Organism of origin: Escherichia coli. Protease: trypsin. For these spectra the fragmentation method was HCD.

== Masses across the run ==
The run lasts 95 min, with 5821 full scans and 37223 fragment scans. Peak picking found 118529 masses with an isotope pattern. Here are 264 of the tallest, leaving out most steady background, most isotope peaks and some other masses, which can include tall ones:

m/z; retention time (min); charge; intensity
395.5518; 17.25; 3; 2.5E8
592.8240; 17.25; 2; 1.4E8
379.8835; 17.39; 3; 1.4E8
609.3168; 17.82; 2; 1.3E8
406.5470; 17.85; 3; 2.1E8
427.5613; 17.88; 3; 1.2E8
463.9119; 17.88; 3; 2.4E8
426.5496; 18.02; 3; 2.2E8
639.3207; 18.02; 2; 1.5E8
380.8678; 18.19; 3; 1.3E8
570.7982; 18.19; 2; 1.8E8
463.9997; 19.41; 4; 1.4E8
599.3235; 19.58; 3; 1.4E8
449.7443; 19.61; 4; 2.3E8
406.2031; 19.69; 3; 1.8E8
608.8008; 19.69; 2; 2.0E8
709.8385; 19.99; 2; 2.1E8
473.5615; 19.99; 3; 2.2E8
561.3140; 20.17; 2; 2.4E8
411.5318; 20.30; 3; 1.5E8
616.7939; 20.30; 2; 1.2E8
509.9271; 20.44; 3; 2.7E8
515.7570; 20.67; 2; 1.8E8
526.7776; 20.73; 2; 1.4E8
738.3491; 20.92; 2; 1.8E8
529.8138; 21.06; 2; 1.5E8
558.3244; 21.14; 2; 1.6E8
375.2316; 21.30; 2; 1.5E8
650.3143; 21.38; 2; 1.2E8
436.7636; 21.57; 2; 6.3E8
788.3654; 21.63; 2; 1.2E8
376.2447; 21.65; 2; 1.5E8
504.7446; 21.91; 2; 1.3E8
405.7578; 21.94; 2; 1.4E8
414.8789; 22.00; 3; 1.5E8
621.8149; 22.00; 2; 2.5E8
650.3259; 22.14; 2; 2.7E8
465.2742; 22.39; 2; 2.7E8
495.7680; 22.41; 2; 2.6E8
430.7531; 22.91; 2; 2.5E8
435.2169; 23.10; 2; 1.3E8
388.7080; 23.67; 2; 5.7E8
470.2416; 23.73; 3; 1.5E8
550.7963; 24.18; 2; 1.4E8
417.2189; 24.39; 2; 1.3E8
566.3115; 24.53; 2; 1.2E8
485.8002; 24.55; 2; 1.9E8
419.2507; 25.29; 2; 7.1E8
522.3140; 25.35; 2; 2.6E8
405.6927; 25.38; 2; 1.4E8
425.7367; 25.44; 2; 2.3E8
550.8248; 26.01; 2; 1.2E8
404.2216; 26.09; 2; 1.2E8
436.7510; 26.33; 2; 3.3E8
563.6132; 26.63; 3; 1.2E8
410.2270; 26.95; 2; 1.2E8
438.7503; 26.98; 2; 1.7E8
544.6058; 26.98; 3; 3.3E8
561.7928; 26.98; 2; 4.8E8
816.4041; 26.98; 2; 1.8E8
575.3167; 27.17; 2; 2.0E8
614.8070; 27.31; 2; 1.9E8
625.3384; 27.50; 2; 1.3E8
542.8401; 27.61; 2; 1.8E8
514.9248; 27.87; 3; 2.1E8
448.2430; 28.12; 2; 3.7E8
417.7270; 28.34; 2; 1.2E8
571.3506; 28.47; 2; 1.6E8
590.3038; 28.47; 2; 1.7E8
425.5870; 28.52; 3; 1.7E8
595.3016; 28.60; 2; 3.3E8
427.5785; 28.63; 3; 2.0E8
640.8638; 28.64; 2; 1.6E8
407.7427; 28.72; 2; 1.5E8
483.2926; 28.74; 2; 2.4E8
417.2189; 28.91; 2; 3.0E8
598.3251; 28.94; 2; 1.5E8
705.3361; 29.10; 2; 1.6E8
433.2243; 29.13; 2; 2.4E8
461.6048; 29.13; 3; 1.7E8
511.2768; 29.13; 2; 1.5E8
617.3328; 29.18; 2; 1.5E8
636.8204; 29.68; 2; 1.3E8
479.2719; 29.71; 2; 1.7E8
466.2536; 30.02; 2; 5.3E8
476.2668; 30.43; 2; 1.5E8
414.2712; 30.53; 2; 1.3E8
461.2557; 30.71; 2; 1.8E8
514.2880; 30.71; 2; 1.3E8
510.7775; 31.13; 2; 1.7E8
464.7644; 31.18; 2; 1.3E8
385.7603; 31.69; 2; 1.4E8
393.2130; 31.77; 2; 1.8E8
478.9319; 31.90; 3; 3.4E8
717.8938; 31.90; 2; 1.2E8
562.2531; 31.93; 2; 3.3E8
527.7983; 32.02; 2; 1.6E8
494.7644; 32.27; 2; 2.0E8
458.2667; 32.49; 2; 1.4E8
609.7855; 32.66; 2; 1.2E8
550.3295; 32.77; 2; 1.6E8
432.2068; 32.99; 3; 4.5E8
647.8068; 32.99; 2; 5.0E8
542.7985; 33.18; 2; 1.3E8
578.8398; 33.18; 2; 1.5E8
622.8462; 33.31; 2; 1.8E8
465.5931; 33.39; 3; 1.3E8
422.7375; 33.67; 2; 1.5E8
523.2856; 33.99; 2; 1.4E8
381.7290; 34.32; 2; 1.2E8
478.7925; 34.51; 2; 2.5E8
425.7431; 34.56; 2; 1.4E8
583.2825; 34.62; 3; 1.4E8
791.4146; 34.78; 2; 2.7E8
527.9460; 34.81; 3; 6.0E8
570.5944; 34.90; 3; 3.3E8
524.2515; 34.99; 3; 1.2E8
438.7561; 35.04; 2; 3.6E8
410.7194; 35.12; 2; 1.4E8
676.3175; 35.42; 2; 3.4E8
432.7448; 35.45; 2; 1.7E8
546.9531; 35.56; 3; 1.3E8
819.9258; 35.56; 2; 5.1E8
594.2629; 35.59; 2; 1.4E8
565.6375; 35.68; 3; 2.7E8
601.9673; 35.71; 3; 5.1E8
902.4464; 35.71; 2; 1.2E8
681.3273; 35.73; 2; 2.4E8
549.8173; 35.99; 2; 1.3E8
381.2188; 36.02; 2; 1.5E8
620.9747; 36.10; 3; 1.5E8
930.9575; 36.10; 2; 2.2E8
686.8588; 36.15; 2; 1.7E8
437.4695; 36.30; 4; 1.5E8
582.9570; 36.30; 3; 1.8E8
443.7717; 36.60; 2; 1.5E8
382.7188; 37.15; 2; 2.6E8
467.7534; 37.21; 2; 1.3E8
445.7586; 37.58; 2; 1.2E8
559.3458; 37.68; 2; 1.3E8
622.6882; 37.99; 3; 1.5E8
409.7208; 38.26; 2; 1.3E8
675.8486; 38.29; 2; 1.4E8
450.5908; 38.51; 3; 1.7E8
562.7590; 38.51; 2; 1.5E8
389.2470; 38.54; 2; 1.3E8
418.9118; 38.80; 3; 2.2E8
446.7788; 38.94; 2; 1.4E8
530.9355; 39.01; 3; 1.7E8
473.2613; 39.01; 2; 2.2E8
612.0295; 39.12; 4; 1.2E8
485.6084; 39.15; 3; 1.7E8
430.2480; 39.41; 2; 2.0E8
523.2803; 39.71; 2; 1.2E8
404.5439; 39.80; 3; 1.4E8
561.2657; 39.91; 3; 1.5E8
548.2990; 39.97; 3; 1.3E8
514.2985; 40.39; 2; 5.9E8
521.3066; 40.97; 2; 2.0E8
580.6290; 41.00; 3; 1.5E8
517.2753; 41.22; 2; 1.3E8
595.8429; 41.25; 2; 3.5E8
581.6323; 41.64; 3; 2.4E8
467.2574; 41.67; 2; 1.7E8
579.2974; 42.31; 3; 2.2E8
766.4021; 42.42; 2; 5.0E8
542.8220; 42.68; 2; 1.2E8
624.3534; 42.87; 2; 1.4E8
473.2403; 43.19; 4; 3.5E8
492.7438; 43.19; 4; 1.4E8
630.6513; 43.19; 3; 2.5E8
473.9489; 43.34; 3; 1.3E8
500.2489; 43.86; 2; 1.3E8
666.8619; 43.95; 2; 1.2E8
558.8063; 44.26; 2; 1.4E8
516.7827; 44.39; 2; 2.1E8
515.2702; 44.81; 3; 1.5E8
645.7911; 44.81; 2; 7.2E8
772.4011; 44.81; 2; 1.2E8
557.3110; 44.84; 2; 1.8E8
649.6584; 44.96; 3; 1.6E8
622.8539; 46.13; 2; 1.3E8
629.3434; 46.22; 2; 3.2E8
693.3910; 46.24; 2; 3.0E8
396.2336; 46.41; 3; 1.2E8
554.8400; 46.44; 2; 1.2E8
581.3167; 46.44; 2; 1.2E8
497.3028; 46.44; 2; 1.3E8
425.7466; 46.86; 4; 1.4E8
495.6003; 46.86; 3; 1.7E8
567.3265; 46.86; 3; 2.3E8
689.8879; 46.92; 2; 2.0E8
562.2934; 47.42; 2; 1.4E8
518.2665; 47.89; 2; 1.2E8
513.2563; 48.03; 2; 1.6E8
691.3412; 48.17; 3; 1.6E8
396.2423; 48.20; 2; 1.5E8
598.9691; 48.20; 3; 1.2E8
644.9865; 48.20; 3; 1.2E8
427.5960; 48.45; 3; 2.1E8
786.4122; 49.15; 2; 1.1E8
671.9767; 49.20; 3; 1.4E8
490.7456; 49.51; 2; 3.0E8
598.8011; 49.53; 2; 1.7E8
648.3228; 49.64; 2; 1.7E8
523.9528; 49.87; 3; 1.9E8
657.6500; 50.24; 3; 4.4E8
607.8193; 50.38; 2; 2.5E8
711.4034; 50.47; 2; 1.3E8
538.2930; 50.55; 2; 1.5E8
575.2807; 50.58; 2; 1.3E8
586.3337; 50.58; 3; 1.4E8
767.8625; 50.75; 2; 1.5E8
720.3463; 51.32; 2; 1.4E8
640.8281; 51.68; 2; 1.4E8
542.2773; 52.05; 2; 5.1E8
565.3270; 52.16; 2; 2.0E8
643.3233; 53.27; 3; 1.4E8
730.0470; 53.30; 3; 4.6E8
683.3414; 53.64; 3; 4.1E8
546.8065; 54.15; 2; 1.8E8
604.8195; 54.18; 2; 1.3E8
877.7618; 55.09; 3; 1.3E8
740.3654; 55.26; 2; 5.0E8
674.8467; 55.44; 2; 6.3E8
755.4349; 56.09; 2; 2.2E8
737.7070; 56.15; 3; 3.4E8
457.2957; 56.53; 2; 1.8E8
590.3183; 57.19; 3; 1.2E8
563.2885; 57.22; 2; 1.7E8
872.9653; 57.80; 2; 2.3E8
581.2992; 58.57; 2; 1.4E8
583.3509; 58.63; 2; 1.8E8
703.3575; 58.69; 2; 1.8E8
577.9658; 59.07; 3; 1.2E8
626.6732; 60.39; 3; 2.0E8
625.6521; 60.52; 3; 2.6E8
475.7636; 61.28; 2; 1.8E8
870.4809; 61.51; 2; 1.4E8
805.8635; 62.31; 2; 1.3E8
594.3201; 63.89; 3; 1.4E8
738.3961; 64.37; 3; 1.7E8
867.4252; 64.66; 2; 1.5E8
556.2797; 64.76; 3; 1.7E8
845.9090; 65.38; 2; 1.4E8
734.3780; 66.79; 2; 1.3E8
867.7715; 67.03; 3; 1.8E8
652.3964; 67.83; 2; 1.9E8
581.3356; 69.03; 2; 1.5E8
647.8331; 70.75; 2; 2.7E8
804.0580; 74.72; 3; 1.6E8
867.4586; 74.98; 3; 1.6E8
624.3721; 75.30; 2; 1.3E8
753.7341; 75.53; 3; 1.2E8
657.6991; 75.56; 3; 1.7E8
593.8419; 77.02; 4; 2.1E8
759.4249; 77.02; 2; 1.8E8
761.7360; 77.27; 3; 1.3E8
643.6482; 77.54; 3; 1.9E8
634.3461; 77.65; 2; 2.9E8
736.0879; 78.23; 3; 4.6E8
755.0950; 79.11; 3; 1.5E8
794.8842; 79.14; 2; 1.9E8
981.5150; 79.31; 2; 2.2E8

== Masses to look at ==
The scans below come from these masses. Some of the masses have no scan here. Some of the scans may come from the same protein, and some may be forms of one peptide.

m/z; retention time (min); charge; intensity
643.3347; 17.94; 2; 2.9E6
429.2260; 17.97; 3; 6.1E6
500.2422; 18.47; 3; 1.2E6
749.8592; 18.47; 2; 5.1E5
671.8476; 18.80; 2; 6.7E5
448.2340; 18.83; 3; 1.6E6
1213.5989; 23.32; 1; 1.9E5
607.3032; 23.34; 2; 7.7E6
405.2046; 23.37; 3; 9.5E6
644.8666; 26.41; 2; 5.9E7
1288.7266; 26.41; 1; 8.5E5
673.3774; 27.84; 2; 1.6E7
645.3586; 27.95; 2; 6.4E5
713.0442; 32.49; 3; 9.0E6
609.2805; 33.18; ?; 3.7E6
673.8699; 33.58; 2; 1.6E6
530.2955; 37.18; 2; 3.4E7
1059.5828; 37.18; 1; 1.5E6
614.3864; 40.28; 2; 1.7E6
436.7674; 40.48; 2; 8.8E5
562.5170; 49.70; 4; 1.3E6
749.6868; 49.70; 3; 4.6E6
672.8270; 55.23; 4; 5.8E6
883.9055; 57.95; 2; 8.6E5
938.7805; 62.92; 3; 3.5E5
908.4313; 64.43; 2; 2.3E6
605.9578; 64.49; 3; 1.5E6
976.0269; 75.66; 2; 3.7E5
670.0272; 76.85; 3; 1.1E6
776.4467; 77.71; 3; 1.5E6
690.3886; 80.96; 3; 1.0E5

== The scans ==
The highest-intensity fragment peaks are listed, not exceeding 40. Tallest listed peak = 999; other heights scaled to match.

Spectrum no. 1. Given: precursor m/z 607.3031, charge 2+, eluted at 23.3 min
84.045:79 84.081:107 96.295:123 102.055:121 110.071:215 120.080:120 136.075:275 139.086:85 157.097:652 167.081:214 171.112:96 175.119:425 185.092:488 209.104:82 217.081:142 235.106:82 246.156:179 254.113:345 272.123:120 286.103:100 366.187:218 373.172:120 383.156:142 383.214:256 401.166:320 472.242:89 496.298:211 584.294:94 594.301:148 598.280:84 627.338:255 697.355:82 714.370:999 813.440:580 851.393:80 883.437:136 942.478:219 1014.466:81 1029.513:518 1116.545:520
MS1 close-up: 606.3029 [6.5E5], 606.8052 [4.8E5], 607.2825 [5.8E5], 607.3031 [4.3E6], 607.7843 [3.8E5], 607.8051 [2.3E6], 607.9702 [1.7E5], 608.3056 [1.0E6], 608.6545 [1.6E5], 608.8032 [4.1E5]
Annotated peaks: 84.045 imm(E-H2O), 102.055 imm(E), 110.071 imm(H), 157.097 a2, 167.081 b2-H2O, 175.119 y1, 185.092 b2, 209.104 internal HA, 217.081 internal SE, 246.156 y2, 254.113 b3-H2O, 272.123 b3, 366.187 y3-NH3, 373.172 a4, 383.156 b4-H2O, 383.214 y3, 401.166 b4, 496.298 y4, 627.338 y5, 714.370 y6, 813.440 y7, 942.478 y8, 1029.513 y9, 1116.545 y10
Best candidate: PSSEVSMIHAR
ID confidence: almost certain
From: Osmotically-inducible putative lipoprotein OsmE (osmE, P0ADB2)

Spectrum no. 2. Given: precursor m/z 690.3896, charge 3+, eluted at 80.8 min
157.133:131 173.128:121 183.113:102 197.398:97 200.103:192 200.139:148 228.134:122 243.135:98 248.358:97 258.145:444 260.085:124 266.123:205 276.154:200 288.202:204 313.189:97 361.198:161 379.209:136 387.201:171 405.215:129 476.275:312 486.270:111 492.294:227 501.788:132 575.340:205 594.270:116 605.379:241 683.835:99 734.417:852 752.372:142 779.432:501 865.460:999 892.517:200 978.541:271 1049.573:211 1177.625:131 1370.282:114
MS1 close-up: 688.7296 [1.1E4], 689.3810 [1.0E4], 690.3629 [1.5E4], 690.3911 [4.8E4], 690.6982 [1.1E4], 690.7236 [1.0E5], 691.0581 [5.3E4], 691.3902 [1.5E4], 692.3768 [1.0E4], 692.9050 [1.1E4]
Annotated peaks: 200.103 internal AQ, 243.135 internal LE, 258.145 y2-H2O, 266.123 b2, 276.154 y2, 313.189 internal LAQ, 361.198 b3-H2O, 379.209 b3, 405.215 internal GFVT, 476.275 y4, 492.294 b4, 501.788 y9-H2O²⁺, 575.340 y5, 605.379 b5, 734.417 b6, 779.432 y7, 865.460 b7, 892.517 y8, 978.541 b8, 1049.573 b9, 1177.625 b10
Best candidate: HQILLEMLAQLGFVTVEK
ID confidence: almost certain
From: HTH-type transcriptional regulator UlaR (ulaR, P0A9W2)

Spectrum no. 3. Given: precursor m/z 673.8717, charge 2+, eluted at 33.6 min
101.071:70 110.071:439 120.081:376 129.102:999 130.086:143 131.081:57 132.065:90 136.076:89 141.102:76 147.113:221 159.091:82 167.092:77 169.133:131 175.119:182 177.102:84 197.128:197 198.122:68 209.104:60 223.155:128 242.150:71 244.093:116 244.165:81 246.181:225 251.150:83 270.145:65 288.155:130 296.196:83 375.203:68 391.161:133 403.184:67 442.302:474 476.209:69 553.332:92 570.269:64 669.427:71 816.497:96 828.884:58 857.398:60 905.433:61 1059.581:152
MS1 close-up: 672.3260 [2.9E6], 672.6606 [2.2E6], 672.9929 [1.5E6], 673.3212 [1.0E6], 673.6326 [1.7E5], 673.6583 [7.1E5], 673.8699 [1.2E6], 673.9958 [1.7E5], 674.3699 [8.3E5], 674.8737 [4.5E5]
Annotated peaks: 101.071 imm(Q), 120.081 imm(F), 129.102 y1-H2O, 130.086 y1-NH3, 147.113 y1, 246.181 y2, 270.145 b2-H2O, 288.155 b2, 296.196 internal PVV, 375.203 internal QFV, 391.161 internal DQF, 403.184 b3, 442.302 y4, 553.332 y5-NH3, 669.427 y6, 816.497 y7, 905.433 b7, 1059.581 y9
Best candidate: TK(+58.01)DQFVQPVVK
ID confidence: more likely than not
From: Osmotically-inducible putative lipoprotein OsmE (osmE, P0ADB2), if the peptide is right

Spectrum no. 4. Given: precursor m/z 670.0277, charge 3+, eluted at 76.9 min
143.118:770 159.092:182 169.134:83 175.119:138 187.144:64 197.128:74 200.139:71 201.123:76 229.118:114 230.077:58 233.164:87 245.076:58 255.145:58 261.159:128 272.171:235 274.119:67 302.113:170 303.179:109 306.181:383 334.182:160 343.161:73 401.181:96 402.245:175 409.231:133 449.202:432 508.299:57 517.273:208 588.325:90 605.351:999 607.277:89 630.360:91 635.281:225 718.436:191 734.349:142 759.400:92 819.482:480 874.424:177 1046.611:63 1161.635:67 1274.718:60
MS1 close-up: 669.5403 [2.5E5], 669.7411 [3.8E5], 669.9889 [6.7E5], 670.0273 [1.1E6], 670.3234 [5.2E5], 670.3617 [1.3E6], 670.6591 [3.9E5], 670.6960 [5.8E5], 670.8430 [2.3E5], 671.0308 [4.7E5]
Annotated peaks: 143.118 a1, 159.092 imm(W), 169.134 internal PV-CO, 175.119 y1, 197.128 internal PV, 201.123 internal LD-CO, 229.118 internal LD, 230.077 internal DN, 255.145 y2-NH3, 272.171 y2, 274.119 internal DW-CO, 302.113 internal DW, 303.179 y5²⁺, 306.181 a2, 343.161 internal LDN, 401.181 internal DWV, 409.231 y3, 449.202 b3, 508.299 y4, 588.325 y5-NH3, 605.351 y5, 635.281 b4, 718.436 y6, 734.349 b5, 819.482 y7, 1046.611 y9, 1161.635 y10, 1274.718 y11
Best candidate: (+57.02)-LYDWVLDNITIPVHPR
ID confidence: more likely than not
From: Glutamine--tRNA ligase (glnS, P00962), if the peptide is right

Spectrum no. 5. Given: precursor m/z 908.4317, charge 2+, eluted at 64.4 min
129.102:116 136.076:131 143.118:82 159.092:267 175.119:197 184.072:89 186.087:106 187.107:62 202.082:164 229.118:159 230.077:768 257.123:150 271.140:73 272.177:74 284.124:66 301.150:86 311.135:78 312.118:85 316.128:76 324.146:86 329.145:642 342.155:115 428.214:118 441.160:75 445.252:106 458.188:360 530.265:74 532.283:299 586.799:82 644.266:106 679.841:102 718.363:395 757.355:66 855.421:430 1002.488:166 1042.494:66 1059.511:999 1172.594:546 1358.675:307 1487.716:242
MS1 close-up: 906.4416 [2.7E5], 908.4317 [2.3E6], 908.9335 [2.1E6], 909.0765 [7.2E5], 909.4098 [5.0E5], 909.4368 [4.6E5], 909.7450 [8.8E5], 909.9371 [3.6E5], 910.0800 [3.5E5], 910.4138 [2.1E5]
Annotated peaks: 159.092 imm(W), 175.119 y1, 202.082 a2, 229.118 internal VE, 230.077 b2, 271.140 internal GNV, 301.150 a3, 311.135 b3-H2O, 312.118 b3-NH3, 316.128 internal EW, 324.146 internal HW, 329.145 b3, 342.155 internal GFH, 428.214 y7²⁺, 441.160 b4-NH3, 445.252 y4, 458.188 b4, 532.283 y5, 586.799 y10²⁺, 644.266 b5, 679.841 y11²⁺, 718.363 y6, 757.355 b6, 855.421 y7, 1002.488 y8, 1059.511 y9, 1172.594 y10, 1358.675 y11, 1487.716 y12
Best candidate: NDVEWLGFHWSGNVR
ID confidence: almost certain
From: Glutamine--tRNA ligase (glnS, P00962)

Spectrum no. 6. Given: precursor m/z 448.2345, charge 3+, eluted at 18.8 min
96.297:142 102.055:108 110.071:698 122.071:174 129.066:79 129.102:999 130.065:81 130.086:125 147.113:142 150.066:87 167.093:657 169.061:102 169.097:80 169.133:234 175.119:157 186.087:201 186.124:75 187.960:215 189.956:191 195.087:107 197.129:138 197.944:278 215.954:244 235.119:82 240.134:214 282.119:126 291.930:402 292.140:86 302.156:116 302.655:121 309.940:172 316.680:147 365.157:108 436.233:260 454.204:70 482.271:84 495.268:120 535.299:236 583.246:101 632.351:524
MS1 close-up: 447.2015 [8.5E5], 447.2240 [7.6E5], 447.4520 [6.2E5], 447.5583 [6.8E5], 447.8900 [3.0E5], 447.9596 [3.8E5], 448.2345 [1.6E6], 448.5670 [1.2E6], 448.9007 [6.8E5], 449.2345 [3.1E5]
Annotated peaks: 102.055 imm(E), 110.071 imm(H), 167.093 a1, 175.119 y1, 282.119 b2, 316.680 y5²⁺, 365.157 b3-H2O, 436.233 y3, 454.204 b4, 535.299 y4, 583.246 b5, 632.351 y5
Best candidate: H(+57.02)STAEKPVFNR
ID confidence: about even
Lower-ranked matches: (+57.02)-HSTAEKPVFNR - less likely
From: Glutamine--tRNA ligase (glnS, P00962)

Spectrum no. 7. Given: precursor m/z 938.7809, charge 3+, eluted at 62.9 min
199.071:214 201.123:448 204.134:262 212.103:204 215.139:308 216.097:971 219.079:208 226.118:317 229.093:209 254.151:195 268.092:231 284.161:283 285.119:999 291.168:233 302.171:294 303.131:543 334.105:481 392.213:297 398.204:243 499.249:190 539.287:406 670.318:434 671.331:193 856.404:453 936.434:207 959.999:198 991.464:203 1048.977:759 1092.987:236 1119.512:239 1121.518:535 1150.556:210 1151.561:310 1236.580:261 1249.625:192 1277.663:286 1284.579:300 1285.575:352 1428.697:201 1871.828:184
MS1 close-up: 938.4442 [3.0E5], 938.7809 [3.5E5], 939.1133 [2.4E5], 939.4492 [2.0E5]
Annotated peaks: 199.071 b2-NH3, 201.123 internal SI, 204.134 y2, 215.139 internal IT, 216.097 b2, 226.118 internal PQ, 284.161 internal SIT-H2O, 285.119 b3-H2O, 291.168 y3, 302.171 internal SIT, 303.131 b3, 392.213 y4, 398.204 b4-H2O, 499.249 b5-H2O, 539.287 y5, 670.318 y6, 856.404 y7, 936.434 y17²⁺, 991.464 y18-H2O²⁺, 1048.977 y19²⁺, 1121.518 y10, 1284.579 y11, 1285.575 y11 13C, 1871.828 y17
Best candidate: SQSITLSPQGSENSLYAGHWMFTSGK with an M+1 precursor
ID confidence: highly likely
From: HTH-type transcriptional regulator UlaR (ulaR, P0A9W2)

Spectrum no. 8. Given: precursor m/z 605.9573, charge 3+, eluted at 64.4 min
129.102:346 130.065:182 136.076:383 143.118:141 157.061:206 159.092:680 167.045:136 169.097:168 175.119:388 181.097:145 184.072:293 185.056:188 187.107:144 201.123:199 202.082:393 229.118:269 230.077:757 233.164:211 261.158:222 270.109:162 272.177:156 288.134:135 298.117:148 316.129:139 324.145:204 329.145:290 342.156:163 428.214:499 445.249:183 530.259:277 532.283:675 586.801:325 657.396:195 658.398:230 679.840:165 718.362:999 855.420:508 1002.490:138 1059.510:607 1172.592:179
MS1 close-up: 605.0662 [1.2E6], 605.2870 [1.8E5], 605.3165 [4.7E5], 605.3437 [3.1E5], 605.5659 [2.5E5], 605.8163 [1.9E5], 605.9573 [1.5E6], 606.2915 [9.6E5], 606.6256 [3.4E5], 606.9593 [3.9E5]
Same neutral mass as scan 5, in a different charge state and at about the same time. Shared peaks include that scan's y6, y7, y7²⁺, y8, y9, y10, y10²⁺ and y11²⁺.
Annotated peaks: 159.092 imm(W), 175.119 y1, 201.123 internal VE-CO, 202.082 a2, 229.118 internal VE, 230.077 b2, 288.134 internal EW-CO, 298.117 internal EW-H2O, 316.129 internal EW, 324.145 internal HW, 329.145 b3, 342.156 internal GFH, 428.214 y7²⁺, 445.249 y4, 530.259 y9²⁺, 532.283 y5, 586.801 y10²⁺, 679.840 y11²⁺, 718.362 y6, 855.420 y7, 1002.490 y8, 1059.510 y9, 1172.592 y10
Best candidate: NDVEWLGFHWSGNVR
ID confidence: almost certain
From: Glutamine--tRNA ligase (glnS, P00962)

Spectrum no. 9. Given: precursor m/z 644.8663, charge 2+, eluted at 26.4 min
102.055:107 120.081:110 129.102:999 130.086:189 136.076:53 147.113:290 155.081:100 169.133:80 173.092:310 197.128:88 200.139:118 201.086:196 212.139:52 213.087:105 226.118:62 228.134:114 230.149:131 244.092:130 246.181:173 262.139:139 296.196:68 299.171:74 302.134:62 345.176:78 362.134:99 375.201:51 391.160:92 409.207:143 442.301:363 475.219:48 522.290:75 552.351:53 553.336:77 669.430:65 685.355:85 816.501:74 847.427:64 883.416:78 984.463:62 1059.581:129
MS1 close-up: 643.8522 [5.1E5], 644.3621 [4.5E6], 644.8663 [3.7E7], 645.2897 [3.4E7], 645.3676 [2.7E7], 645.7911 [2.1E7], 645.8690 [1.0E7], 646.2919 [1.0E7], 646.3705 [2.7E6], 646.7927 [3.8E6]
Annotated peaks: 120.081 imm(F), 129.102 y1-H2O, 130.086 y1-NH3, 147.113 y1, 212.139 b2-H2O, 230.149 b2, 246.181 y2, 296.196 internal PVV, 345.176 b3, 375.201 internal QFV, 391.160 internal DQF, 442.301 y4, 553.336 y5-NH3, 669.430 y6, 816.501 y7, 847.427 b7, 1059.581 y9
Best candidate: TKDQFVQPVVK
ID confidence: almost certain
From: Osmotically-inducible putative lipoprotein OsmE (osmE, P0ADB2)

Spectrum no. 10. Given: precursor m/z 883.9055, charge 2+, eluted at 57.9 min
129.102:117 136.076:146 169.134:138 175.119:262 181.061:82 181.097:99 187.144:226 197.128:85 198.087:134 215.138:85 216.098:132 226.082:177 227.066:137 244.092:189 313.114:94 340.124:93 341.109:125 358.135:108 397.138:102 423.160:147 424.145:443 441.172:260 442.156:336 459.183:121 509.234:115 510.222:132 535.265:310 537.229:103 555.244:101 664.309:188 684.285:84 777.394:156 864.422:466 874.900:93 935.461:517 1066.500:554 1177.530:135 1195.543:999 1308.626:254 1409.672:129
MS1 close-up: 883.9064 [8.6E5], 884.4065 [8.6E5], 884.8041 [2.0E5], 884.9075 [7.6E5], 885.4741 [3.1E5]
Annotated peaks: 175.119 y1, 187.144 internal TI-CO, 197.128 internal TI-H2O, 215.138 internal TI, 216.098 a2, 226.082 b2-H2O, 227.066 b2-NH3, 244.092 b2, 340.124 b3-H2O, 341.109 b3-NH3, 358.135 b3, 441.172 b4-H2O, 442.156 b4-NH3, 459.183 b4, 535.265 y4, 555.244 b5-NH3, 664.309 y5, 684.285 b6-NH3, 777.394 y6, 864.422 y7, 874.900 precursor-H2O²⁺, 935.461 y8, 1066.500 y9, 1177.530 y10-H2O, 1195.543 y10, 1308.626 y11, 1409.672 y12
Best candidate: QDNTIEMASLESC(+57.02)IR
ID confidence: almost certain
From: Glutamine--tRNA ligase (glnS, P00962)

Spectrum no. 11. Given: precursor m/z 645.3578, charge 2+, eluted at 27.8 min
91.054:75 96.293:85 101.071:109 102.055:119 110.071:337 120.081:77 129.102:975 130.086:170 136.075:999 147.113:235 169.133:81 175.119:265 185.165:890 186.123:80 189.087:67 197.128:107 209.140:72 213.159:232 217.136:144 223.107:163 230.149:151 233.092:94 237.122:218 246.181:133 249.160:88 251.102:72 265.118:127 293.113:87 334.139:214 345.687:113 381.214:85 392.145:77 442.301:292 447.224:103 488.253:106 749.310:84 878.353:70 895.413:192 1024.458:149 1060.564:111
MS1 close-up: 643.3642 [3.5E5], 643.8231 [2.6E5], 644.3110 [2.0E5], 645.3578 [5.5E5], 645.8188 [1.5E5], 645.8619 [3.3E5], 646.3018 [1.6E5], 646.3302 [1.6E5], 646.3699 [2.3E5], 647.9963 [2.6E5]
Annotated peaks: 101.071 imm(Q), 120.081 imm(F), 129.102 y1-H2O, 130.086 y1-NH3, 147.113 y1, 230.149 b2, 246.181 y2, 442.301 y4, 1060.564 y9
Best candidate: TKDQFVQ(+0.98)PVVK
ID confidence: about even
Lower-ranked matches: TKDQ(+0.98)FVQPVVK - less likely
From: Osmotically-inducible putative lipoprotein OsmE (osmE, P0ADB2), if the peptide is right

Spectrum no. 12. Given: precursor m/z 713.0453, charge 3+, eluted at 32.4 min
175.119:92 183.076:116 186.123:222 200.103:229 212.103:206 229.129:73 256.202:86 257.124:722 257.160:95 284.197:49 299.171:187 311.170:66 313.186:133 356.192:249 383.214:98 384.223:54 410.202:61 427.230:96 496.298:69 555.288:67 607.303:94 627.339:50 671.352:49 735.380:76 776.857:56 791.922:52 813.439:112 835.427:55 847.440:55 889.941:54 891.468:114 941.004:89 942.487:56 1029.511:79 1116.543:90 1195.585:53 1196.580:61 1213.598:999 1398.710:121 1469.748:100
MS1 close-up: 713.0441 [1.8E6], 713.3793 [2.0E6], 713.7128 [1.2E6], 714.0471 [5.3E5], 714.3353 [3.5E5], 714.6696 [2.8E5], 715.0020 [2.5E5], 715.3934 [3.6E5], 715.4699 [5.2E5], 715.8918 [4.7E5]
Relative to scan 1, this peptide measures about 923.52 Da heavier. The peaks in common include scan 1's y1, y3, y4, y5, y7, y8, y9 and y10.
Annotated peaks: 175.119 y1, 186.123 internal GK, 200.103 internal AQ, 229.129 a2, 257.124 b2, 257.160 internal AGK, 299.171 internal QVA, 313.186 internal AQI, 356.192 b3, 383.214 y3, 384.223 internal AQIA, 410.202 b4-NH3, 427.230 b4, 496.298 y4, 555.288 b5, 607.303 y11²⁺, 627.339 y5, 671.352 y12²⁺, 735.380 y14²⁺, 791.922 y15²⁺, 813.439 y7, 847.440 y16-NH3²⁺, 891.468 y17²⁺, 941.004 y18²⁺, 942.487 y8, 1029.511 y9, 1116.543 y10, 1195.585 y11-H2O, 1196.580 y11-NH3, 1213.598 y11, 1398.710 y13, 1469.748 y14
Best candidate: (+57.02)-AQVAQIAGKPSSEVSMIHAR
ID confidence: more likely than not
From: Osmotically-inducible putative lipoprotein OsmE (osmE, P0ADB2), if the peptide is right

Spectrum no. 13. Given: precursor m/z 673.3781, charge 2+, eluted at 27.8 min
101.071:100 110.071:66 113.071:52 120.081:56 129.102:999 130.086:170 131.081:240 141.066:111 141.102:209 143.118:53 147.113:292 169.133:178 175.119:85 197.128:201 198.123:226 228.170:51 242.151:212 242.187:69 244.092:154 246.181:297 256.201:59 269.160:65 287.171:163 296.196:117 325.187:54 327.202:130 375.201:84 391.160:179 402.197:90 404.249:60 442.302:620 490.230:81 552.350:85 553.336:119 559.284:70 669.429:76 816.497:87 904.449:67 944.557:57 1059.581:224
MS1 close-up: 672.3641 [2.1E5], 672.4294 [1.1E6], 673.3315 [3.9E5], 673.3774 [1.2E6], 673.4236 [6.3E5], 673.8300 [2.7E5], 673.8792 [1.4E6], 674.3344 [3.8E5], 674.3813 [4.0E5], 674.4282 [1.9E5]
Compared with scan 9, the neutral mass is about 57.02 Da heavier. Recurring here: that scan's y1, y2, y4, y6, y7 and y9. Shifted by that mass: that scan's b2 to 287.171, b3 to 402.197, b7 to 904.449.
Annotated peaks: 101.071 imm(Q), 120.081 imm(F), 129.102 y1-H2O, 130.086 y1-NH3, 131.081 a1, 147.113 y1, 169.133 internal PV-CO, 197.128 internal PV, 228.170 y2-H2O, 244.092 internal DQ, 246.181 y2, 269.160 b2-H2O, 287.171 b2, 296.196 internal PVV, 325.187 internal VQP, 375.201 internal QFV, 391.160 internal DQF, 402.197 b3, 442.302 y4, 490.230 internal DQFV, 553.336 y5-NH3, 669.429 y6, 816.497 y7, 904.449 b7, 944.557 y8, 1059.581 y9
Best candidate: (+57.02)-TKDQFVQPVVK
ID confidence: more likely than not
From: Osmotically-inducible putative lipoprotein OsmE (osmE, P0ADB2), if the peptide is right

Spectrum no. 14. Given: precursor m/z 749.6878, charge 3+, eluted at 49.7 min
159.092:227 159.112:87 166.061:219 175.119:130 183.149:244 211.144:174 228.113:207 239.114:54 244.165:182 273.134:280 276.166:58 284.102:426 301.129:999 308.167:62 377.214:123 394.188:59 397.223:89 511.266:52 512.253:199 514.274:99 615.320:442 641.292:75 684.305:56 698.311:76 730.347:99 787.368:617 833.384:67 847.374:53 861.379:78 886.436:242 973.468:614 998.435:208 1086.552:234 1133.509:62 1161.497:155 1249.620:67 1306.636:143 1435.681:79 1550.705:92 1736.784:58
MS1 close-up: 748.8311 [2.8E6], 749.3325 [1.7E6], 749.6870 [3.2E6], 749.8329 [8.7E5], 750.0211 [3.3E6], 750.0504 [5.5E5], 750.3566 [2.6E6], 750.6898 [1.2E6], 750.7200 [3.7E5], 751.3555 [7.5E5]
Annotated peaks: 159.092 imm(W), 175.119 y1, 183.149 internal PL-CO, 211.144 internal PL, 239.114 internal TH, 273.134 a2, 276.166 y2, 301.129 b2, 308.167 y5²⁺, 377.214 y3, 394.188 y7²⁺, 397.223 internal PLW, 511.266 b4, 512.253 internal PLWD, 514.274 y4, 615.320 y5, 641.292 internal PLWDE, 698.311 internal PLWDEG, 730.347 y6, 787.368 y7, 886.436 y8, 973.468 y9, 998.435 b8, 1086.552 y10, 1133.509 a9, 1161.497 b9, 1249.620 y11, 1306.636 y12, 1435.681 y13, 1550.705 y14, 1736.784 y15
Best candidate: YHPLWDEGYLSVGDTHTTR
ID confidence: almost certain
From: Phosphoadenosine 5'-phosphosulfate reductase (cysH, Q8X7U3)

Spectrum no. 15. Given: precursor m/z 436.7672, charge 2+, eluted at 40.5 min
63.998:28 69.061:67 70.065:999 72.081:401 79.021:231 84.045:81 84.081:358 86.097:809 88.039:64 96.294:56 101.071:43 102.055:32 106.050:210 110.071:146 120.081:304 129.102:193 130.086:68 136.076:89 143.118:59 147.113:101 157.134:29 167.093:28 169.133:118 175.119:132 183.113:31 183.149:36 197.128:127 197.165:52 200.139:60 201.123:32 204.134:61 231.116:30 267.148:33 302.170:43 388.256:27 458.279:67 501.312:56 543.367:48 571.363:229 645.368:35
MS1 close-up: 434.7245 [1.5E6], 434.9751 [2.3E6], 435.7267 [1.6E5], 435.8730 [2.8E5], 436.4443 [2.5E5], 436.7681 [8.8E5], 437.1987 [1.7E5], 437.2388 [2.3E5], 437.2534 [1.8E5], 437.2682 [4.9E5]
Annotated peaks: 70.065 imm(P), 72.081 imm(V), 84.081 imm(K-NH3), 86.097 imm(L/I), 88.039 y1-H2O, 106.050 y1, 169.133 internal PV-CO, 197.128 internal PV, 231.116 internal VM, 302.170 y3, 458.279 b4, 543.367 a5, 571.363 b5, 645.368 y6
Best candidate: KVVMIPVS
ID confidence: almost certain
From: Glutathione S-transferase GstB (gstB, P0ACA7)

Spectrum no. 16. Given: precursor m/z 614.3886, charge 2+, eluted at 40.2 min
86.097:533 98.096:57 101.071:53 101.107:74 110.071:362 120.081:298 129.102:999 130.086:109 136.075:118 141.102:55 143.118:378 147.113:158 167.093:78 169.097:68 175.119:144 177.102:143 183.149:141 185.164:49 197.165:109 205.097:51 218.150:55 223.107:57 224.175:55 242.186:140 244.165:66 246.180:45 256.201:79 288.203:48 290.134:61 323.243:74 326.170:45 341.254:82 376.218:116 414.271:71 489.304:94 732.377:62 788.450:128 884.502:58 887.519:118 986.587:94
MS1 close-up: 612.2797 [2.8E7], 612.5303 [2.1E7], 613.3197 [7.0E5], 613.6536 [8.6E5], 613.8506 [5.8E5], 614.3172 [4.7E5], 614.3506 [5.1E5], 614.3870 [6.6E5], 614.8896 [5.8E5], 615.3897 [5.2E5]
Annotated peaks: 86.097 imm(L/I), 101.107 a1, 129.102 y1-H2O, 130.086 y1-NH3, 147.113 y1, 218.150 y2, 224.175 b2-H2O, 242.186 b2, 323.243 b3-H2O, 341.254 b3, 376.218 y4, 489.304 y5, 788.450 y8, 887.519 y9, 986.587 y10
Best candidate: KLVVGLEIGTAK
ID confidence: almost certain
From: Cell division protein FtsA (ftsA, P0ABH2)

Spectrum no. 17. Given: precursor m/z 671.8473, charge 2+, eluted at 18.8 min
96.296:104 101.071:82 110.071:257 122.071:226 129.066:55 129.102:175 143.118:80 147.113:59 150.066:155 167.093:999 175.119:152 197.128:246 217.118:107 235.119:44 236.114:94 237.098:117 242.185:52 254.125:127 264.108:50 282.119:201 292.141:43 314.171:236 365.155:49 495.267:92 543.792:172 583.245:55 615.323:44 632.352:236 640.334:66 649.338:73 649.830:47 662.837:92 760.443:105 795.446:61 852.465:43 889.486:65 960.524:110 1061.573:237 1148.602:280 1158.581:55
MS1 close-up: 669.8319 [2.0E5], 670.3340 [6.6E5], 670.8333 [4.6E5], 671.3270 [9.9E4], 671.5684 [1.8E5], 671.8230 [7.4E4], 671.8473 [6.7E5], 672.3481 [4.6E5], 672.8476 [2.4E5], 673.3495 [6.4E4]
Annotated peaks: 110.071 imm(H), 167.093 a1, 175.119 y1, 197.128 internal PV, 254.125 a2, 264.108 b2-H2O, 282.119 b2, 365.155 b3-H2O, 583.245 b5, 615.323 y5-NH3, 632.352 y5, 662.837 precursor-H2O²⁺, 760.443 y6, 889.486 y7, 960.524 y8, 1061.573 y9, 1148.602 y10
Best candidate: (+57.02)-HSTAEKPVFNR
ID confidence: about even
Lower-ranked matches: H(+57.02)STAEKPVFNR - less likely
From: Glutamine--tRNA ligase (glnS, P00962)

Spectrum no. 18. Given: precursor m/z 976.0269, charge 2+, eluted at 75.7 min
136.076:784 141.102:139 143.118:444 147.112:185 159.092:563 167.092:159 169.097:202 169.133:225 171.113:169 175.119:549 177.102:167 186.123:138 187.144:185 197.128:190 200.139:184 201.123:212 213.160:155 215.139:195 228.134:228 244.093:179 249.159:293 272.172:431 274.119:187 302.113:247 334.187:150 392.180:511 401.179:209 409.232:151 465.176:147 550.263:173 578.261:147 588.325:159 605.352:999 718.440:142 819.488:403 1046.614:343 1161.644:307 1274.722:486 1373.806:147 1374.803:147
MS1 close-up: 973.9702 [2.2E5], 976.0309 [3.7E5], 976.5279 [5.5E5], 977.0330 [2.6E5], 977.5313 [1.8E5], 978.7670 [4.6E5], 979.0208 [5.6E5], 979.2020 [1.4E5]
Annotated peaks: 136.076 imm(Y), 159.092 imm(W), 169.133 internal PV-CO, 175.119 y1, 187.144 internal IT-CO, 197.128 internal PV, 200.139 internal NI-CO, 213.160 internal VL, 215.139 internal IT, 228.134 internal NI, 249.159 a2, 272.172 y2, 274.119 internal DW-CO, 302.113 internal DW, 334.187 internal PVH, 392.180 b3, 401.179 internal DWV, 409.232 y3, 465.176 internal YDW, 550.263 a4, 578.261 b4, 588.325 y5-NH3, 605.352 y5, 718.440 y6, 819.488 y7, 1046.614 y9, 1161.644 y10, 1274.722 y11, 1373.806 y12, 1374.803 y12 13C
Best candidate: LYDWVLDNITIPVHPR
ID confidence: almost certain
From: Glutamine--tRNA ligase (glnS, P00962)

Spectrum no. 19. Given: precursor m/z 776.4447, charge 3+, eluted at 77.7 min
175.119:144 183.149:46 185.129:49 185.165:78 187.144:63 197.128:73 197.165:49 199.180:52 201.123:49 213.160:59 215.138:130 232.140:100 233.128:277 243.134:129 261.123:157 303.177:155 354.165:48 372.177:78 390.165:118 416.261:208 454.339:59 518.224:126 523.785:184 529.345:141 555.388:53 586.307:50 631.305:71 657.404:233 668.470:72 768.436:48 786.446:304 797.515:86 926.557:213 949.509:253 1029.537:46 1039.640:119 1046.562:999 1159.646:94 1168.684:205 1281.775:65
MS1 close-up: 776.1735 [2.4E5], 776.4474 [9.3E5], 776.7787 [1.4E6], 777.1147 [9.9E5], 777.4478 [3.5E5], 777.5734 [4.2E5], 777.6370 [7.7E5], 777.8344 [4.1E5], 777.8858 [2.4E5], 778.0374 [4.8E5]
Annotated peaks: 175.119 y1, 185.129 internal LA, 185.165 internal VL-CO, 187.144 internal LT-CO, 197.128 internal LT-H2O, 213.160 internal VL, 215.138 internal LT, 232.140 y2, 233.128 internal PY-CO, 243.134 internal LE, 261.123 internal PY, 303.177 y3, 354.165 internal LEE-H2O, 372.177 internal LEE, 390.165 internal PYE, 416.261 y4, 454.339 b4, 518.224 internal PYEQ, 523.785 y9²⁺, 529.345 y5, 555.388 b5, 631.305 internal PYEQI, 657.404 y6, 668.470 b6, 768.436 y7-H2O, 786.446 y7, 797.515 b7, 926.557 b8, 949.509 y8, 1029.537 y9-NH3, 1039.640 b9, 1046.562 y9, 1159.646 y10, 1168.684 b10, 1281.775 b11
Best candidate: KVLLTLEELELPYEQILAGR
ID confidence: almost certain
From: Glutathione S-transferase GstB (gstB, P0ACA7)

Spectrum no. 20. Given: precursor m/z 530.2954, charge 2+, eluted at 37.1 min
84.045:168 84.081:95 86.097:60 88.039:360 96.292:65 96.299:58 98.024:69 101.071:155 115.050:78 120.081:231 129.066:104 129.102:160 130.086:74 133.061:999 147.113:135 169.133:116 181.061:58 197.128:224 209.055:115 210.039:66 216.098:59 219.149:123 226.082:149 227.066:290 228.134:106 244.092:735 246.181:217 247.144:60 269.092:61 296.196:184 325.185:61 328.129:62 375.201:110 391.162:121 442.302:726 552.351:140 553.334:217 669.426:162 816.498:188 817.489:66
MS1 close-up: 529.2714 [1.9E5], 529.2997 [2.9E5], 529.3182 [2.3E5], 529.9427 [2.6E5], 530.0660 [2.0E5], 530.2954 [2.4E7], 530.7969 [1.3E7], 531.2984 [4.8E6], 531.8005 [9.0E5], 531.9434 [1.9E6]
Compared with scan 9, the neutral mass is about 229.14 Da lighter. Shared peaks include that scan's y1, y2, y4, y6 and y7.
Annotated peaks: 84.045 imm(Q-NH3), 84.081 imm(K-NH3), 88.039 a1, 101.071 imm(Q), 120.081 imm(F), 129.102 y1-H2O, 130.086 y1-NH3, 147.113 y1, 169.133 internal PV-CO, 197.128 internal PV, 216.098 a2, 219.149 internal FV-CO, 226.082 b2-H2O, 227.066 b2-NH3, 228.134 internal VQ, 244.092 b2, 246.181 y2, 247.144 internal FV, 296.196 internal PVV, 325.185 internal VQP, 375.201 internal QFV, 391.162 b3, 442.302 y4, 553.334 y5-NH3, 669.426 y6, 816.498 y7
Best candidate: DQFVQPVVK
ID confidence: almost certain
From: Osmotically-inducible putative lipoprotein OsmE (osmE, P0ADB2)

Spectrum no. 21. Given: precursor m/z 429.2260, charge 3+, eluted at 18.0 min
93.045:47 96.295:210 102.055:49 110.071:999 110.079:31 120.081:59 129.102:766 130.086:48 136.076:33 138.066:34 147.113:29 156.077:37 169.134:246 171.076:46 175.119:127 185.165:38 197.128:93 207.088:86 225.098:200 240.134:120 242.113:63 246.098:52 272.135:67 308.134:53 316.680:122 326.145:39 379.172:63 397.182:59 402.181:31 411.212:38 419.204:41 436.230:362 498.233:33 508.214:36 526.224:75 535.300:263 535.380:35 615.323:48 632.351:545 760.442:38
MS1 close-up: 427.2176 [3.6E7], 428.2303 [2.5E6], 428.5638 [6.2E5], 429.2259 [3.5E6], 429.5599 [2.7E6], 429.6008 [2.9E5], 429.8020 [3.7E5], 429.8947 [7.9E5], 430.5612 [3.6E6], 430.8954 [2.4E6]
Annotated peaks: 102.055 imm(E), 110.071 imm(H), 120.081 imm(F), 169.134 internal PV-CO, 175.119 y1, 197.128 internal PV, 207.088 b2-H2O, 225.098 b2, 272.135 y2-NH3, 308.134 b3-H2O, 316.680 y5²⁺, 326.145 b3, 379.172 b4-H2O, 397.182 b4, 419.204 y3-NH3, 436.230 y3, 498.233 a5, 508.214 b5-H2O, 526.224 b5, 535.300 y4, 615.323 y5-NH3, 632.351 y5, 760.442 y6
Best candidate: HSTAEKPVFNR
ID confidence: almost certain
From: Glutamine--tRNA ligase (glnS, P00962)

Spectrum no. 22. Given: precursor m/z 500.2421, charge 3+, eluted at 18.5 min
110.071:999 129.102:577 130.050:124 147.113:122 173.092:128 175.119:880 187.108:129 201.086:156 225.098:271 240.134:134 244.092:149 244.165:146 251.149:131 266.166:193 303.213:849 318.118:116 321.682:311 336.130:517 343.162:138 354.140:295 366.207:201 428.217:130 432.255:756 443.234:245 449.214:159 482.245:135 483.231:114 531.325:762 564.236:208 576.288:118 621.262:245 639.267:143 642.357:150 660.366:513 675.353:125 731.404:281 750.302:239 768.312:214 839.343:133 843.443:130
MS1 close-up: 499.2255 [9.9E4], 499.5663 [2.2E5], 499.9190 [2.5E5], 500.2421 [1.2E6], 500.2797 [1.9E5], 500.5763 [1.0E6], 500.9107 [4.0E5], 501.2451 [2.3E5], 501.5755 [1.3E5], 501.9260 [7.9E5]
Annotated peaks: 110.071 imm(H), 173.092 internal EA-CO, 175.119 y1, 201.086 internal EA, 225.098 internal SH, 251.149 internal HL, 266.166 y4²⁺, 303.213 y2, 321.682 y5-H2O²⁺, 336.130 b3-H2O, 354.140 b3, 366.207 y6²⁺, 428.217 y11³⁺, 432.255 y3, 449.214 b4-H2O, 531.325 y4, 564.236 b5-H2O, 621.262 b6-H2O, 639.267 b6, 642.357 y5-H2O, 660.366 y5, 731.404 y6, 750.302 b7-H2O, 768.312 b7
Best candidate: ESHLN(+0.98)GEAEVEKR
ID confidence: almost certain
From: Cell division protein FtsA (ftsA, P0ABH2)

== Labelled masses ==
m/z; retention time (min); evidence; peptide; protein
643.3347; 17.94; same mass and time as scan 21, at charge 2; HSTAEKPVFNR; glnS
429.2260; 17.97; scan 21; HSTAEKPVFNR; glnS
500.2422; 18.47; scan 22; ESHLN(+0.98)GEAEVEKR; ftsA
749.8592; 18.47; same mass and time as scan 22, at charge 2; ESHLN(+0.98)GEAEVEKR; ftsA
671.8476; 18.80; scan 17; (+57.02)-HSTAEKPVFNR (site uncertain); glnS
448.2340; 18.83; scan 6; H(+57.02)STAEKPVFNR (site uncertain); glnS
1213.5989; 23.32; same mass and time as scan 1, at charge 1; PSSEVSMIHAR; osmE
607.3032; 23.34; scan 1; PSSEVSMIHAR; osmE
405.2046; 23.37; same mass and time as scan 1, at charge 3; PSSEVSMIHAR; osmE
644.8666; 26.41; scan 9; TKDQFVQPVVK; osmE
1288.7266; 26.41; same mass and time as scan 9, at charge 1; TKDQFVQPVVK; osmE
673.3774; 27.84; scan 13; (+57.02)-TKDQFVQPVVK (uncertain); osmE, if the peptide is right
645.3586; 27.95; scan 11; TKDQFVQ(+0.98)PVVK (only a guess); osmE, if the peptide is right
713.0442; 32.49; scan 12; (+57.02)-AQVAQIAGKPSSEVSMIHAR (uncertain); osmE, if the peptide is right
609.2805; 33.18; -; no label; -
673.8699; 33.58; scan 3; TK(+58.01)DQFVQPVVK (uncertain); osmE, if the peptide is right
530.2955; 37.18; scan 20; DQFVQPVVK; osmE
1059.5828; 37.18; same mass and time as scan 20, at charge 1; DQFVQPVVK; osmE
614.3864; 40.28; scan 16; KLVVGLEIGTAK; ftsA
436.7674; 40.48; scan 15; KVVMIPVS; gstB
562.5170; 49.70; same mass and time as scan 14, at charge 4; YHPLWDEGYLSVGDTHTTR; cysH
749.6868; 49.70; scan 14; YHPLWDEGYLSVGDTHTTR; cysH
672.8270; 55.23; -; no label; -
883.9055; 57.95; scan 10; QDNTIEMASLESC(+57.02)IR; glnS
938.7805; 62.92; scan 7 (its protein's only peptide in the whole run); SQSITLSPQGSENSLYAGHWMFTSGK with an M+1 precursor; ulaR (rests on one peptide)
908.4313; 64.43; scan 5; NDVEWLGFHWSGNVR; glnS
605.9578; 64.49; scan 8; NDVEWLGFHWSGNVR; glnS
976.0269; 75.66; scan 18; LYDWVLDNITIPVHPR; glnS
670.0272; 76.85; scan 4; (+57.02)-LYDWVLDNITIPVHPR (uncertain); glnS, if the peptide is right
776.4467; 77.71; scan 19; KVLLTLEELELPYEQILAGR; gstB
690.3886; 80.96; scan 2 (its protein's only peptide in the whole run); HQILLEMLAQLGFVTVEK; ulaR (rests on one peptide)

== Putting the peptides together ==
- Scans 1, 9 and 20: 3 peptides of Osmotically-inducible putative lipoprotein OsmE (osmE, P0ADB2). These scans cover residues 27-37 and 55-65 of its 112 residues. Scans 3, 11, 12 and 13 may belong here too.
- Scans 2 and 7: 2 peptides of HTH-type transcriptional regulator UlaR (ulaR, P0A9W2). These scans cover residues 7-24 and 148-173 of its 251 residues.
- Scans 5, 6, 8, 10, 17, 18 and 21: 4 peptides of Glutamine--tRNA ligase (glnS, P00962). These scans cover residues 84-98, 240-255, 319-333 and 531-541 of its 554 residues. Scan 4 may belong here too.
- Scans 15 and 19: 2 peptides of Glutathione S-transferase GstB (gstB, P0ACA7). These scans cover residues 15-34 and 201-208 of its 208 residues.
- Scans 16 and 22: 2 peptides of Cell division protein FtsA (ftsA, P0ABH2). These scans cover residues 8-19 and 388-400 of its 420 residues.